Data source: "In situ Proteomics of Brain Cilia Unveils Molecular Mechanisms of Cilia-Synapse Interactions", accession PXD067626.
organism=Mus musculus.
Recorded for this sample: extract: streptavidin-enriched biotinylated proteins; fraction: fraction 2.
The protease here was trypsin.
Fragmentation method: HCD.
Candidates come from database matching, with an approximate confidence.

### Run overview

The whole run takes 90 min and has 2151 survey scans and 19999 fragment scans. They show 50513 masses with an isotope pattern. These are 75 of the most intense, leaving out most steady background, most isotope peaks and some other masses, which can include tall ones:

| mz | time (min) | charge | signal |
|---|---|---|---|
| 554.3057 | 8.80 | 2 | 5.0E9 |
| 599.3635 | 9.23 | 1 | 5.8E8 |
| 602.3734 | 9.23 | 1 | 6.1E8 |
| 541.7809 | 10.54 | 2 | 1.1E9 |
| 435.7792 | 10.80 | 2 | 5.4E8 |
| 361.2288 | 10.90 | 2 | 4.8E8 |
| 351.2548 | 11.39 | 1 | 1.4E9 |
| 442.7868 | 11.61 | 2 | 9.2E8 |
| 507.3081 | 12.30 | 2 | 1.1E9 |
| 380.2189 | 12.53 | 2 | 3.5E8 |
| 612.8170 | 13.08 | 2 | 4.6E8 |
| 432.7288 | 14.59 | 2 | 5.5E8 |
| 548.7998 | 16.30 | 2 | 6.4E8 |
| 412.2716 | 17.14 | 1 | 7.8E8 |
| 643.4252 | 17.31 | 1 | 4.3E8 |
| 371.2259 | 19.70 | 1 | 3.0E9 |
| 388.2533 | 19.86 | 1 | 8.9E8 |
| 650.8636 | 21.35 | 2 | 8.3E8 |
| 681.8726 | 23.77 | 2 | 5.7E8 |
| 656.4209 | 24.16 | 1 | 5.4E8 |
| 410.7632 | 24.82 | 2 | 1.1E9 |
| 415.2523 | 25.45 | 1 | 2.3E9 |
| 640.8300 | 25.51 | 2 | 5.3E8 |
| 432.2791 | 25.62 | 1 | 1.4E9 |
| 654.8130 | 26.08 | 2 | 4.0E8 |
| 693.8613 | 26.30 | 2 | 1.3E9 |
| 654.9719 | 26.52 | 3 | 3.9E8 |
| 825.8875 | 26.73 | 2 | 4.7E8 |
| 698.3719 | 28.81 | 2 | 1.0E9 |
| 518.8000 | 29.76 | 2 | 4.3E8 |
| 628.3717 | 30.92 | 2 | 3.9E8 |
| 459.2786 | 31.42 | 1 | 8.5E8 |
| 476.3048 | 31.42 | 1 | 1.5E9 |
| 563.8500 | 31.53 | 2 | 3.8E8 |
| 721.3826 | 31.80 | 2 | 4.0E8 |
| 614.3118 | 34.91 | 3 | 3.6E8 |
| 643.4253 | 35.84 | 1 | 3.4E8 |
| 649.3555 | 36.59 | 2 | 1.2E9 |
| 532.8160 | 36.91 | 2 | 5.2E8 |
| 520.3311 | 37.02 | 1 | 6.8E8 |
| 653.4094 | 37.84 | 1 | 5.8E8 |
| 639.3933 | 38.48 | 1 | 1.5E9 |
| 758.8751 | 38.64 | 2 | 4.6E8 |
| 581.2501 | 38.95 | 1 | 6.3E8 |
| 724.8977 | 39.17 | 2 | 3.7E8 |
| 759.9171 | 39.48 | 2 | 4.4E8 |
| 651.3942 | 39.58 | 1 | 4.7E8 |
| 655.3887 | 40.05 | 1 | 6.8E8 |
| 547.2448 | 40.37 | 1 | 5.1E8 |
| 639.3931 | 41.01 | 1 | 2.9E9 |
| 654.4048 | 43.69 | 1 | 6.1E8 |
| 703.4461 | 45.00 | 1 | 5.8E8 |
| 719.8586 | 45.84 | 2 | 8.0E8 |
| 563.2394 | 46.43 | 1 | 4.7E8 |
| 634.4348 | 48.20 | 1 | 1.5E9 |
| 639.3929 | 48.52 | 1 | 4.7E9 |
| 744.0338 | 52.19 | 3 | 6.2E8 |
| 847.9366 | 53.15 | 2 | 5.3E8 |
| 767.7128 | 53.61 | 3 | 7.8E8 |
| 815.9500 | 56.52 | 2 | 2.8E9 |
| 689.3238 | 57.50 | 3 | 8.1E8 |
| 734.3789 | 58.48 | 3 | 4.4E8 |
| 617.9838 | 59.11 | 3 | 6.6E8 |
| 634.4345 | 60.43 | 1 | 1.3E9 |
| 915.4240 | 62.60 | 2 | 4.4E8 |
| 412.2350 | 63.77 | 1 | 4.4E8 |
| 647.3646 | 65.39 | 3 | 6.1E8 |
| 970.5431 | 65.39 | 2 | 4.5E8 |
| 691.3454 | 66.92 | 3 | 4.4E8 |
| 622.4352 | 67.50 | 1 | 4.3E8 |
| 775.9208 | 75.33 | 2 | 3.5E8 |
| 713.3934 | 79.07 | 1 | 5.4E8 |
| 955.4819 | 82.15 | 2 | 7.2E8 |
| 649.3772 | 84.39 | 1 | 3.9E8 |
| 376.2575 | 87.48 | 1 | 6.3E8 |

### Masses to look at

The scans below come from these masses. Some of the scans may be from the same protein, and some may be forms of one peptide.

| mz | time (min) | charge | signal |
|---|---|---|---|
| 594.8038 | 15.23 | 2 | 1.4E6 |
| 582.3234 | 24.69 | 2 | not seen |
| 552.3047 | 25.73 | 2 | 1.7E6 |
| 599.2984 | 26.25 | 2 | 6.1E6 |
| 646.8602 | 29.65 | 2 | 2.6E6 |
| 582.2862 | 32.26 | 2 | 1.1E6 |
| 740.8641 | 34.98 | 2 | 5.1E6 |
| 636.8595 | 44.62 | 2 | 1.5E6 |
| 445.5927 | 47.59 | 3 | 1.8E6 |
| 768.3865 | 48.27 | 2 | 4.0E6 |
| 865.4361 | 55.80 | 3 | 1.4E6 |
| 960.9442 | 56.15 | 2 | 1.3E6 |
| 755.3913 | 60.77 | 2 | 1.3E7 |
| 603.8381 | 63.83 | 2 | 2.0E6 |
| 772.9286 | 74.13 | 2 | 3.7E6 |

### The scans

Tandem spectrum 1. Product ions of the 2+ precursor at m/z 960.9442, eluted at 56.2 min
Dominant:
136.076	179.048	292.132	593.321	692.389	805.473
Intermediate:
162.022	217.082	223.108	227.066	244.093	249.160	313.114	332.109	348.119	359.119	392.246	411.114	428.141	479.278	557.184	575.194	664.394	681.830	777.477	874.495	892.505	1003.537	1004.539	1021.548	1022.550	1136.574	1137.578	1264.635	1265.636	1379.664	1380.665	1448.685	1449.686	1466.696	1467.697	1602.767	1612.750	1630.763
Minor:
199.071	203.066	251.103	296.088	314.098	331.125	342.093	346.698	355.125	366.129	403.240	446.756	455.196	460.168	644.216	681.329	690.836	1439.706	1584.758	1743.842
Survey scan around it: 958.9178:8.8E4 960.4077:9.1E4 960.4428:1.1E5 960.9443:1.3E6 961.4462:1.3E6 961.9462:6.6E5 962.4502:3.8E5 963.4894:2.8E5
Rank 1: (tmtpro)-SSNVLSEDQDSYLC(cam)
Chance of being right: 99%
Alternatives: none
Labelled peaks:
mz,ion
136.08,Y immonium
179.05,y1
199.07,SE-H2O internal
203.07,DS internal
217.08,SE internal
223.11,SY-CO internal
244.09,DQ internal
251.10,SY internal
292.13,y2
313.11,QDS-H2O internal
314.10,SED-H2O internal
331.13,QDS internal
332.11,SED internal
348.12,DSY-H2O internal
359.12,DQD internal
366.13,DSY internal
392.25,b1
455.20,y3
460.17,SEDQ internal
479.28,b2
593.32,b3
664.39,a4
692.39,b4
777.48,a5
805.47,b5
874.50,b6-H2O
892.51,b6
1003.54,b7-H2O
1004.54,b7-H2O iso1
1021.55,b7
1022.55,b7 iso1
1136.57,b8
1137.58,b8 iso1
1264.64,b9
1265.64,b9 iso1
1379.66,b10
1448.69,b11-H2O
1466.70,b11

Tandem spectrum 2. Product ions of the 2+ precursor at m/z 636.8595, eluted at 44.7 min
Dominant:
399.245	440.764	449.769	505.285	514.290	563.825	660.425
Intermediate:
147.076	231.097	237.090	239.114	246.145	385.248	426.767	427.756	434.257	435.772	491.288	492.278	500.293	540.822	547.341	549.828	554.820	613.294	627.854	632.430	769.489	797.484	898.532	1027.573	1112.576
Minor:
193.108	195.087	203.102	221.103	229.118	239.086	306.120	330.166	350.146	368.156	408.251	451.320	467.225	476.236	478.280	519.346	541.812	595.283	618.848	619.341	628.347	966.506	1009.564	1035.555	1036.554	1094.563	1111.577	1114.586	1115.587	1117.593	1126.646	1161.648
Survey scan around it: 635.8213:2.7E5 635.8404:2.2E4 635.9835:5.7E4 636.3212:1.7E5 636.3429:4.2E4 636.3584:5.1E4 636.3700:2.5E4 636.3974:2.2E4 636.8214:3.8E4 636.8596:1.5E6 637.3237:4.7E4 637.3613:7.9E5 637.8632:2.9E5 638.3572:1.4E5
Rank 1: (tmtpro)-ELLHTEVQ
Chance of being right: 99%
Alternatives: none
Labelled peaks:
mz,ion
147.08,y1
203.10,TE-CO internal
221.10,HT-H2O internal
229.12,y2-NH3
231.10,TE internal
239.11,HT internal
246.15,y2
330.17,TEV internal
350.15,HTE-H2O internal
368.16,HTE internal
399.25,b4++
434.26,b1
440.76,b5-H2O++
449.77,b5++
467.23,HTEV internal
476.24,y4
505.29,b6-H2O++
514.29,b6++
519.35,a2
547.34,b2
554.82,b7-H2O++
563.83,b7++
595.28,y5-H2O
613.29,y5
627.85,prec-H2O++
628.35,prec-NH3++
632.43,a3
660.43,b3
769.49,a4
797.48,b4
898.53,b5
1009.56,b6-H2O
1027.57,b6
1126.65,b7

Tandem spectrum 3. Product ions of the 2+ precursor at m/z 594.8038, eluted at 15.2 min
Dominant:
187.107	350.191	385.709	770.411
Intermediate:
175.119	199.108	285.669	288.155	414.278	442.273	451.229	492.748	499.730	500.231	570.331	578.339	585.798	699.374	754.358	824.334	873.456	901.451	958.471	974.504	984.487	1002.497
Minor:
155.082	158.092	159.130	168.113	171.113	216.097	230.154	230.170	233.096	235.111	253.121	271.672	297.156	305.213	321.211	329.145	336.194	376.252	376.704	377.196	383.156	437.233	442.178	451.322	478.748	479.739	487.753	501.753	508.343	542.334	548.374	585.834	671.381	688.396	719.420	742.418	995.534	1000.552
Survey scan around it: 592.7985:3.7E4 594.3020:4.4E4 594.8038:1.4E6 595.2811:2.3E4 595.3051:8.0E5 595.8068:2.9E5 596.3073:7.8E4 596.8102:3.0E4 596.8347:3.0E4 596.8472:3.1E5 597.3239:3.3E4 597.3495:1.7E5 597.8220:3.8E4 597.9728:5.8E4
Rank 1: (tmtpro)-HQEAMTPA
Chance of being right: 98%
Alternatives: none
Labelled peaks:
mz,ion
171.11,TP-CO internal
187.11,y2
199.11,TP internal
233.10,MT internal
288.16,y3
305.21,cleaved tag
329.15,QEA internal
376.70,b4-H2O++
377.20,b4-NH3++
385.71,b4++
414.28,a1
442.27,b1
451.23,b5++
492.75,b6-H2O++
501.75,b6++
542.33,a2
570.33,b2
585.80,prec-H2O++
671.38,a3
699.37,b3
742.42,a4
770.41,b4
873.46,a5
901.45,b5
974.50,a6
984.49,b6-H2O
1002.50,b6

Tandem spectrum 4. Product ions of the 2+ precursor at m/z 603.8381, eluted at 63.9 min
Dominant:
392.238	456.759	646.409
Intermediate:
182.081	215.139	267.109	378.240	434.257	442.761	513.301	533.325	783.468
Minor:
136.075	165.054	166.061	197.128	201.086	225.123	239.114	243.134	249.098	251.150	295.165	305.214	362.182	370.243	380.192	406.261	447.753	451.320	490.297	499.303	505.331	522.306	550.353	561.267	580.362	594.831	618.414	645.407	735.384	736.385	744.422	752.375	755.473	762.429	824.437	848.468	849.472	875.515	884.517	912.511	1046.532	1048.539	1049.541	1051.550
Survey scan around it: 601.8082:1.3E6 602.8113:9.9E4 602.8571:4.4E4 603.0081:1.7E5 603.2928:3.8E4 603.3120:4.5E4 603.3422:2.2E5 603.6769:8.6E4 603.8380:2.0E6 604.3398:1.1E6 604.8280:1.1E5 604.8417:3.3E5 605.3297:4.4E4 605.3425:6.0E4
Rank 1: (tmtpro)-EVLHELY
Chance of being right: 98%
Alternatives: none
Labelled peaks:
mz,ion
136.08,Y immonium
182.08,y1
215.14,EL-CO internal
225.12,EL-H2O internal
239.11,HE-CO internal
243.13,EL internal
249.10,HE-H2O internal
251.15,LH internal
267.11,HE internal
295.17,y2
305.21,cleaved tag
362.18,LHE-H2O internal
380.19,LHE internal
392.24,b4++
406.26,a1
434.26,b1
447.75,b5-H2O++
456.76,b5++
505.33,a2
513.30,b6++
533.33,b2
561.27,y4
594.83,prec-H2O++
618.41,a3
646.41,b3
755.47,a4
783.47,b4
884.52,a5
912.51,b5

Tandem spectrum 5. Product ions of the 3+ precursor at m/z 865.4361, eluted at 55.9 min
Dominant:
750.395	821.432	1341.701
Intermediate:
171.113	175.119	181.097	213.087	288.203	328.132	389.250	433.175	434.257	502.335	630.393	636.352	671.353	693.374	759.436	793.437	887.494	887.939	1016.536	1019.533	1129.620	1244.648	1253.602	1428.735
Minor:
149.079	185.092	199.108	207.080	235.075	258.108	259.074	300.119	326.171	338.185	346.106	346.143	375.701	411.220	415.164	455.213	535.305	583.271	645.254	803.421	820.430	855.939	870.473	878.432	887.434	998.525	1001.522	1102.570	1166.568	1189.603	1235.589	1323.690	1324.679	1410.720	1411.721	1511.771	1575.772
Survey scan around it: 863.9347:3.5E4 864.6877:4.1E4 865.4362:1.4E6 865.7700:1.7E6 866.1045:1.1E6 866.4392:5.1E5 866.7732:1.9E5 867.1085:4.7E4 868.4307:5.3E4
Rank 1: (tmtpro)-ETTGGAPTM(ox)SPDLEQEQLTIR
Chance of being right: 99%
Alternatives: none
Labelled peaks:
mz,ion
171.11,PT-CO internal
175.12,y1
181.10,PT-H2O internal
185.09,SP internal
199.11,PT internal
207.08,M(ox)S-CO internal
213.09,PD internal
235.08,M(ox)S internal
258.11,EQ internal
288.20,y2
300.12,SPD internal
326.17,PDL internal
328.13,PTM(ox)-H2O internal
346.14,PTM(ox) internal
389.25,y3
433.18,PTM(ox)S internal
434.26,b1
455.21,PDLE internal
502.34,y4
535.31,b2
583.27,PDLEQ internal
630.39,y5
636.35,b3
645.25,PTM(ox)SPD internal
671.35,y11++
693.37,b4
750.40,b5
759.44,y6
793.44,a6
803.42,b6-H2O
821.43,b6
870.47,y7-NH3
878.43,y15-H2O++
887.43,y15++
887.49,y7
887.94,y15++ iso1
998.53,y8-H2O
1001.52,b8-H2O
1016.54,y8
1019.53,b8
1102.57,b9-CH4SO
1129.62,y9
1166.57,b9
1189.60,b10-CH4SO
1235.59,b10-H2O
1244.65,y10
1253.60,b10
1323.69,y11-H2O
1324.68,y11-NH3
1341.70,y11
1410.72,y12-H2O
1411.72,y12-H2O iso1
1428.74,y12
1511.77,y13-CH4SO
1575.77,y13

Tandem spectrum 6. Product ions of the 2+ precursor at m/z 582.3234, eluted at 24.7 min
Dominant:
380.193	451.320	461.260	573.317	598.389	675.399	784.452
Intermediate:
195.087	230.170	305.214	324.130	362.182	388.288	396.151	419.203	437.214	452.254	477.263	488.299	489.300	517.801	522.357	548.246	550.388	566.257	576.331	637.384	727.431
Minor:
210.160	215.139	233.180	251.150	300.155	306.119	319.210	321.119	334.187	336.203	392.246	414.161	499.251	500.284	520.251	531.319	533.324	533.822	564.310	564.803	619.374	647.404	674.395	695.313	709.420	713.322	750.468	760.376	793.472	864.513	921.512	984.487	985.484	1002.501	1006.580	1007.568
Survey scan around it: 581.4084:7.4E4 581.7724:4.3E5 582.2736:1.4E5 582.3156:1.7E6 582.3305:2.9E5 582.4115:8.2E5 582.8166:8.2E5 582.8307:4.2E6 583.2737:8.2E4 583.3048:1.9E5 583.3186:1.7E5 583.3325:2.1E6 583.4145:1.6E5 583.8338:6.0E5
Rank 1: ELHGEFK(tmtpro)
Chance of being right: 99%
Alternatives: none
Labelled peaks:
mz,ion
195.09,HG internal
215.14,a2
251.15,LH internal
305.21,cleaved tag
306.12,HGE-H2O internal
324.13,HGE internal
362.18,b3-H2O
380.19,b3
419.20,b4-H2O
437.21,b4
451.32,y1
452.25,y5-H2O++
461.26,y5++
517.80,y6++
548.25,b5-H2O
566.26,b5
573.32,prec-H2O++
598.39,y2
695.31,b6-H2O
709.42,y3-H2O
713.32,b6
727.43,y3
784.45,y4
921.51,y5

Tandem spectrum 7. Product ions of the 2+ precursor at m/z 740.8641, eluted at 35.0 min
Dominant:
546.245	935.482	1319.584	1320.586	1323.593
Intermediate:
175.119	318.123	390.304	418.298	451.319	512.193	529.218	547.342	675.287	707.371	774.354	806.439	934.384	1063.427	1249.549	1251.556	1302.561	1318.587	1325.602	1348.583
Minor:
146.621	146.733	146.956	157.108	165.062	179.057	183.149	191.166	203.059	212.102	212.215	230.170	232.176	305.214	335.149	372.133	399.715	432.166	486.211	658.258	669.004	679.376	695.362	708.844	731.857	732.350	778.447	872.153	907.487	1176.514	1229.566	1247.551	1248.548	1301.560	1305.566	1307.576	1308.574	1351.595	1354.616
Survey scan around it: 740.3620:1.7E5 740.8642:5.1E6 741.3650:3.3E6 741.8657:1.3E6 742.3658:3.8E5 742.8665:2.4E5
Rank 1: (tmtpro)-LEC(cam)VEPNC(cam)R
Chance of being right: 99%
Alternatives: none
Labelled peaks:
mz,ion
157.11,y1-H2O
175.12,y1
212.10,PN internal
305.21,cleaved tag
318.12,y2-NH3
335.15,y2
372.13,PNC(cam) internal
390.30,a1
418.30,b1
432.17,y3-NH3
529.22,y4-NH3
546.25,y4
547.34,b2
658.26,y5-NH3
675.29,y5
679.38,a3
707.37,b3
731.86,prec-H2O++
732.35,prec-NH3++
774.35,y6
778.45,a4
806.44,b4
907.49,a5
934.38,y7
935.48,b5
1063.43,y8

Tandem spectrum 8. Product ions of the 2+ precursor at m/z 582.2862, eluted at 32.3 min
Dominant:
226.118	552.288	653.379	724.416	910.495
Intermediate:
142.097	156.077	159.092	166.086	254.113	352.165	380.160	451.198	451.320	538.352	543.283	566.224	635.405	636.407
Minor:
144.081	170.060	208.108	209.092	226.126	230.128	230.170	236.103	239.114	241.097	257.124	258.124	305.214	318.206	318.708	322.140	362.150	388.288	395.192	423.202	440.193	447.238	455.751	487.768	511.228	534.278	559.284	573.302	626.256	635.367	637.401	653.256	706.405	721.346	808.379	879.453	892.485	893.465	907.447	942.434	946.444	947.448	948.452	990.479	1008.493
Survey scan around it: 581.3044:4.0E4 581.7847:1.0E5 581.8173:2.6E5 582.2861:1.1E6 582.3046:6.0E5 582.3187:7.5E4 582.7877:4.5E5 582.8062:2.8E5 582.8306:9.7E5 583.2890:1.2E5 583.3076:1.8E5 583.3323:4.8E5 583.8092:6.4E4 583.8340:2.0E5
Rank 1: (tmtpro)-WDDSVTH
Chance of being right: 25%
Alternatives: none
Labelled peaks:
mz,ion
156.08,y1
159.09,W immonium
239.11,y2-H2O
257.12,y2
305.21,cleaved tag
721.35,b3
808.38,b4
879.45,a5
907.45,b5
990.48,b6-H2O
1008.49,b6

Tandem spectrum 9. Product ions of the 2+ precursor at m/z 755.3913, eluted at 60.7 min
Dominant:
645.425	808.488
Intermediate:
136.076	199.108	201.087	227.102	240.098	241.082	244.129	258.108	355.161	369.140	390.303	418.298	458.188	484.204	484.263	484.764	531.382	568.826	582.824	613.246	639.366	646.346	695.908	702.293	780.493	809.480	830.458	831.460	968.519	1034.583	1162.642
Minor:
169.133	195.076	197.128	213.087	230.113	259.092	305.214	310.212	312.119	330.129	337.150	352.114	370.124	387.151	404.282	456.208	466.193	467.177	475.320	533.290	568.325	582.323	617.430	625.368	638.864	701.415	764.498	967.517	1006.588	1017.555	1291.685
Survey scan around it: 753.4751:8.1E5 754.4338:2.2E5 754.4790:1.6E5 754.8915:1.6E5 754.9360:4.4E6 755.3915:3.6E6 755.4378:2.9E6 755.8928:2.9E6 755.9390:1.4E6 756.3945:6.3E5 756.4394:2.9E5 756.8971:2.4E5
Rank 1: (tmtpro)-ILNYPEQEEA
Chance of being right: 99%
Alternatives: none
Labelled peaks:
mz,ion
136.08,Y immonium
199.11,PE-CO internal
201.09,y2-H2O
227.10,PE internal
230.11,EQ-CO internal
240.10,EQ-H2O internal
241.08,EE-H2O internal
258.11,EQ internal
259.09,EE internal
305.21,cleaved tag
330.13,y3-H2O
337.15,PEQ-H2O internal
355.16,PEQ internal
369.14,EQE-H2O internal
387.15,EQE internal
390.30,a1
418.30,b1
458.19,y4-H2O
484.20,PEQE internal
531.38,b2
613.25,PEQEE internal
617.43,a3
645.43,b3
702.29,y6
780.49,a4
808.49,b4
1006.59,a6
1017.56,b6-NH3
1034.58,b6
1162.64,b7
1291.69,b8

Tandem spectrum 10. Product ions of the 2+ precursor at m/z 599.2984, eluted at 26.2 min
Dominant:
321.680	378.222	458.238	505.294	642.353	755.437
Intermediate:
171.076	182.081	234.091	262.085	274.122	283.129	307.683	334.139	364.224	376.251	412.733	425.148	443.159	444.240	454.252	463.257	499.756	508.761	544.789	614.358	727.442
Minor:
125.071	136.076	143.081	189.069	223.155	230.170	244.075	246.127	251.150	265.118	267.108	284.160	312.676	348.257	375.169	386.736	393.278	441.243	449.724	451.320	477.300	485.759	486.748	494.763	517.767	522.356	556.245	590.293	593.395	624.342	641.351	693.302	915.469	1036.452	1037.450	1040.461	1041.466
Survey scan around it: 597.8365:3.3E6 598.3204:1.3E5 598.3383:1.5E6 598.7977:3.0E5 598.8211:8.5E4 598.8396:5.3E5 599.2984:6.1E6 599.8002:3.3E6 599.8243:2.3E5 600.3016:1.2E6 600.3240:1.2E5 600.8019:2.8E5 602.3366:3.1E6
Rank 1: (tmtpro)-AEHIC(cam)TY
Chance of being right: 99%
Alternatives: none
Labelled peaks:
mz,ion
136.08,Y immonium
182.08,y1
223.16,HI-CO internal
234.09,C(cam)T-CO internal
244.08,C(cam)T-H2O internal
246.13,IC(cam)-CO internal
251.15,HI internal
262.09,C(cam)T internal
265.12,y2-H2O
267.11,EH internal
274.12,IC(cam) internal
283.13,y2
348.26,a1
375.17,IC(cam)T internal
376.25,b1
378.22,b4++
425.15,y3-H2O
443.16,y3
458.24,b5++
477.30,a2
499.76,b6-H2O++
505.29,b2
508.76,b6++
556.25,y4
590.29,prec-H2O++
614.36,a3
624.34,b3-H2O
642.35,b3
693.30,y5
727.44,a4
755.44,b4
915.47,b5

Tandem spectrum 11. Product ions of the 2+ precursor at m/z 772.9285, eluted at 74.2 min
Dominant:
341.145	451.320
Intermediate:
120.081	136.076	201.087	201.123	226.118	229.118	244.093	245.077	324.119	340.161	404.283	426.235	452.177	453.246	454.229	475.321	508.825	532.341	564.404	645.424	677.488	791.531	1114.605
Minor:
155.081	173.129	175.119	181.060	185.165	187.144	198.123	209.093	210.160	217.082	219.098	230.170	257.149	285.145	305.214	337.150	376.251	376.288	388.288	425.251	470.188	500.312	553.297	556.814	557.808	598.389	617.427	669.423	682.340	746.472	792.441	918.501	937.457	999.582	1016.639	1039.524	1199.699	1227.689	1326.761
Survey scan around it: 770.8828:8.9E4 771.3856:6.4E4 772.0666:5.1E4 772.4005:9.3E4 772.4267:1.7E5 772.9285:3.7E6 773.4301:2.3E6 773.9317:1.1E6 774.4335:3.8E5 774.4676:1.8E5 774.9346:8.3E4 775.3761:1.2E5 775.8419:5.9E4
Rank 1: (tmtpro)-VAGLEPQDLVEA
Chance of being right: 99%
Alternatives: none
Labelled peaks:
mz,ion
201.09,y2-H2O
219.10,y2
305.21,cleaved tag
341.15,PQD internal
376.29,a1
404.28,b1
454.23,PQDL internal
470.19,EPQD internal
475.32,b2
532.34,b3
553.30,PQDLV internal
617.43,a4
645.42,b4
682.34,PQDLVE internal
999.58,b7
1114.61,b8
1199.70,a9
1227.69,b9
1326.76,b10

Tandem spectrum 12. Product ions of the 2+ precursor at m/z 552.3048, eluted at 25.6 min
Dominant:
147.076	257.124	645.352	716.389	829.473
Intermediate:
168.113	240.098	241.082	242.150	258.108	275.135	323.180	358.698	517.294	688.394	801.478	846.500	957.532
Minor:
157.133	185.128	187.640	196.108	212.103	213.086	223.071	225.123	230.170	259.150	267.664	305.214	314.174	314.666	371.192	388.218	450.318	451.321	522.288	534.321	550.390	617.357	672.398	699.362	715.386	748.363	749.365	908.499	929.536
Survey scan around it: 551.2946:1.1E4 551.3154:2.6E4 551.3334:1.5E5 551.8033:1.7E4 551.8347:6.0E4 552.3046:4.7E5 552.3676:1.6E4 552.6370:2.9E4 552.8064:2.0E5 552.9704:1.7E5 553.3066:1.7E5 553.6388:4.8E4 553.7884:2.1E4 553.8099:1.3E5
Rank 1: (tmtpro)-PDQALQQ
Chance of being right: 98%
Alternatives: none
Labelled peaks:
mz,ion
147.08,y1
157.13,AL-CO internal
185.13,AL internal
242.15,LQ internal
257.12,y2-H2O
258.11,y2-NH3
275.14,y2
305.21,cleaved tag
371.19,y3-NH3
388.22,y3
517.29,b2
617.36,a3
645.35,b3
688.39,a4
699.36,b4-NH3
716.39,b4
801.48,a5
829.47,b5
929.54,a6
957.53,b6

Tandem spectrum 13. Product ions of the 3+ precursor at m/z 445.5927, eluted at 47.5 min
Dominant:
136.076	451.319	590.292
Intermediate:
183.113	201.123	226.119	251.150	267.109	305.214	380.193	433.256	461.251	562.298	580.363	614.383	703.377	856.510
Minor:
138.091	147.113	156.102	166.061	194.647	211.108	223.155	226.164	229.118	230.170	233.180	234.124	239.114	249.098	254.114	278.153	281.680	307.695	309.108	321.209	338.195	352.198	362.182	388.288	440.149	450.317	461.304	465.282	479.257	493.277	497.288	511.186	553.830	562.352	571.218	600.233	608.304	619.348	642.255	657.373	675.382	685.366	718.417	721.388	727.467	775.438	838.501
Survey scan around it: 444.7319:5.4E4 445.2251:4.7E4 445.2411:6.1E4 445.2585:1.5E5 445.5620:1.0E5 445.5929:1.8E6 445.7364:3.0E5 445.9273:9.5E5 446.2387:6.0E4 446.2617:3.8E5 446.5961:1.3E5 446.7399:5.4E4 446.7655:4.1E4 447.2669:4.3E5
Rank 1: EVLHELYK(tmtpro)
Chance of being right: 99%
Alternatives: none
Labelled peaks:
mz,ion
136.08,Y immonium
201.12,a2
211.11,b2-H2O
223.16,LH-CO internal
226.16,y1++
229.12,b2
239.11,HE-CO internal
249.10,HE-H2O internal
251.15,LH internal
267.11,HE internal
305.21,cleaved tag
307.70,y2++
362.18,LHE-H2O internal
380.19,LHE internal
451.32,y1
461.25,b4-H2O
479.26,b4
493.28,LHEL internal
497.29,y5++
553.83,y6++
590.29,b5-H2O
608.30,b5
614.38,y2
703.38,b6-H2O
721.39,b6
727.47,y3
838.50,y4-H2O
856.51,y4

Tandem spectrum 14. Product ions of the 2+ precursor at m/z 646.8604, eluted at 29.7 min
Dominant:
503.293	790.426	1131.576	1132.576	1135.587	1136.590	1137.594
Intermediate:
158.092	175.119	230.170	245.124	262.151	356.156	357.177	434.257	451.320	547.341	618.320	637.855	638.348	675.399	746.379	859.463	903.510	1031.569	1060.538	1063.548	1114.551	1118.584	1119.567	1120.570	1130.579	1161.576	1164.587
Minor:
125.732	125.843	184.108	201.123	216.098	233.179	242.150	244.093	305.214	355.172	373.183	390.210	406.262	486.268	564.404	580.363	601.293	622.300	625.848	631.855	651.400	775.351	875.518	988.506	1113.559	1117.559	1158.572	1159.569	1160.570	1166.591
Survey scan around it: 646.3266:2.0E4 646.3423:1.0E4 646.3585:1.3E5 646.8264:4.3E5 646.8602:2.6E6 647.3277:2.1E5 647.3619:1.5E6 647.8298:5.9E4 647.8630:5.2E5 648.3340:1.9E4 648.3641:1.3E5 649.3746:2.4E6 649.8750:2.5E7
Rank 1: (tmtpro)-EIQDLQSR
Chance of being right: 50%
Alternatives: (tmtpro)-ELQDIQSR [50%]
Labelled peaks (first sequence):
mz,ion
158.09,y1-NH3
175.12,y1
216.10,QS internal
242.15,IQ internal
244.09,QD internal
245.12,y2-NH3
262.15,y2
305.21,cleaved tag
357.18,IQD internal
373.18,y3-NH3
390.21,y3
406.26,a1
434.26,b1
486.27,y4-NH3
503.29,y4
547.34,b2
601.29,y5-NH3
618.32,y5
637.86,prec-H2O++
638.35,prec-NH3++
675.40,b3
746.38,y6
790.43,b4
859.46,y7
875.52,a5
903.51,b5
1031.57,b6

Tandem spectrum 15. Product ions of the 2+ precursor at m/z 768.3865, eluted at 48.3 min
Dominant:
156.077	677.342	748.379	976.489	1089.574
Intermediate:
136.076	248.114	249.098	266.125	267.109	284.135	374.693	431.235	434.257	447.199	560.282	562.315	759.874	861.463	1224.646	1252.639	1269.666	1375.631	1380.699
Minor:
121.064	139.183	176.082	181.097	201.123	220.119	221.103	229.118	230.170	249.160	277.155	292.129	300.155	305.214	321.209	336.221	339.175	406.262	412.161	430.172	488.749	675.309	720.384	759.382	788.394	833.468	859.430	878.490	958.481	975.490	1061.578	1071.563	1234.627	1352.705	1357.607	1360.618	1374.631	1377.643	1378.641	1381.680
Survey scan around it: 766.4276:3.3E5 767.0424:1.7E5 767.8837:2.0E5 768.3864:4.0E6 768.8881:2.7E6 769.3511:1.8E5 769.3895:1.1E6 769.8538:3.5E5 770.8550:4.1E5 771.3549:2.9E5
Rank 1: (tmtpro)-EQDALDLYQH
Chance of being right: 99%
Alternatives: none
Labelled peaks:
mz,ion
136.08,Y immonium
156.08,y1
201.12,LD-CO internal
229.12,LD internal
249.16,LY-CO internal
266.13,y2-H2O
267.11,y2-NH3
277.16,LY internal
284.14,y2
292.13,YQ internal
300.16,DAL internal
305.21,cleaved tag
406.26,a1
430.17,y3-NH3
434.26,b1
447.20,y3
560.28,y4
562.32,b2
675.31,y5
677.34,b3
720.38,a4
748.38,b4
759.38,prec-H2O++
759.87,prec-NH3++
788.39,y6
833.47,a5
859.43,y7
861.46,b5
958.48,b6-H2O
976.49,b6
1061.58,a7
1071.56,b7-H2O
1089.57,b7
1224.65,a8
1234.63,b8-H2O
1252.64,b8
1352.71,a9
1380.70,b9

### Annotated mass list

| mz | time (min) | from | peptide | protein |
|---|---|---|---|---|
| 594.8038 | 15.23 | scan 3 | (tmtpro)-HQEAMTPA | Mrpl38 |
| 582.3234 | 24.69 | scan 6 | ELHGEFK(tmtpro) | Gpm6b |
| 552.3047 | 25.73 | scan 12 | (tmtpro)-PDQALQQ | Marchf5 |
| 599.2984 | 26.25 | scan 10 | (tmtpro)-AEHIC(cam)TY | Rtn3 |
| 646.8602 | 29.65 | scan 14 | (tmtpro)-EIQDLQSR (I or L uncertain) | Gpm6b (or a close relative) |
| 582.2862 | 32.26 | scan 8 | (tmtpro)-WDDSVTH (only a guess) | Mrpl38, if the peptide is right |
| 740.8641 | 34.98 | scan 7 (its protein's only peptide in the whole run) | (tmtpro)-LEC(cam)VEPNC(cam)R | Rpl36a (rests on one peptide) |
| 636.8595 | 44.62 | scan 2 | (tmtpro)-ELLHTEVQ | Ulk3 |
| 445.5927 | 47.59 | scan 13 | EVLHELYK(tmtpro) | Atp6v1c1 |
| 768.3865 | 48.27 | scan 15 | (tmtpro)-EQDALDLYQH | Ulk3 |
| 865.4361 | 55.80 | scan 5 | (tmtpro)-ETTGGAPTM(ox)SPDLEQEQLTIR | Rtn3 |
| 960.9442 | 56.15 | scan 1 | (tmtpro)-SSNVLSEDQDSYLC(cam) | Atp6v1c1 |
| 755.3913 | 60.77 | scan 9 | (tmtpro)-ILNYPEQEEA | Marchf5 |
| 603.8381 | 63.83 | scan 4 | (tmtpro)-EVLHELY | Atp6v1c1 |
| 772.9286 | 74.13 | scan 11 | (tmtpro)-VAGLEPQDLVEA | Sirt2 |

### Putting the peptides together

- Scans 1, 4 and 13: 3 peptides of V-type proton ATPase subunit C 1 (Atp6v1c1, Q9Z1G3). These scans cover residues 212-225 and 333-340 of its 382 residues.
- Scans 2 and 15: 2 peptides of Serine/threonine-protein kinase ULK3 (Ulk3, Q3U3Q1). These scans cover residues 396-405 and 424-431 of its 472 residues.
- Scans 5 and 10: 2 peptides of Reticulon-3 (Rtn3, Q9ES97). These scans cover residues 208-214 and 664-684 of its 964 residues.
- Scans 6 and 14: 2 peptides of Neuronal membrane glycoprotein M6-b (Gpm6b, P35803). These scans cover residues 158-164 and 312-319 of its 328 residues. 1 of the peptides could also come from a close relative.
- Scans 9 and 12: 2 peptides of E3 ubiquitin-protein ligase MARCHF5 (Marchf5, Q3KNM2). These scans cover residues 2-8 and 269-278 of its 278 residues.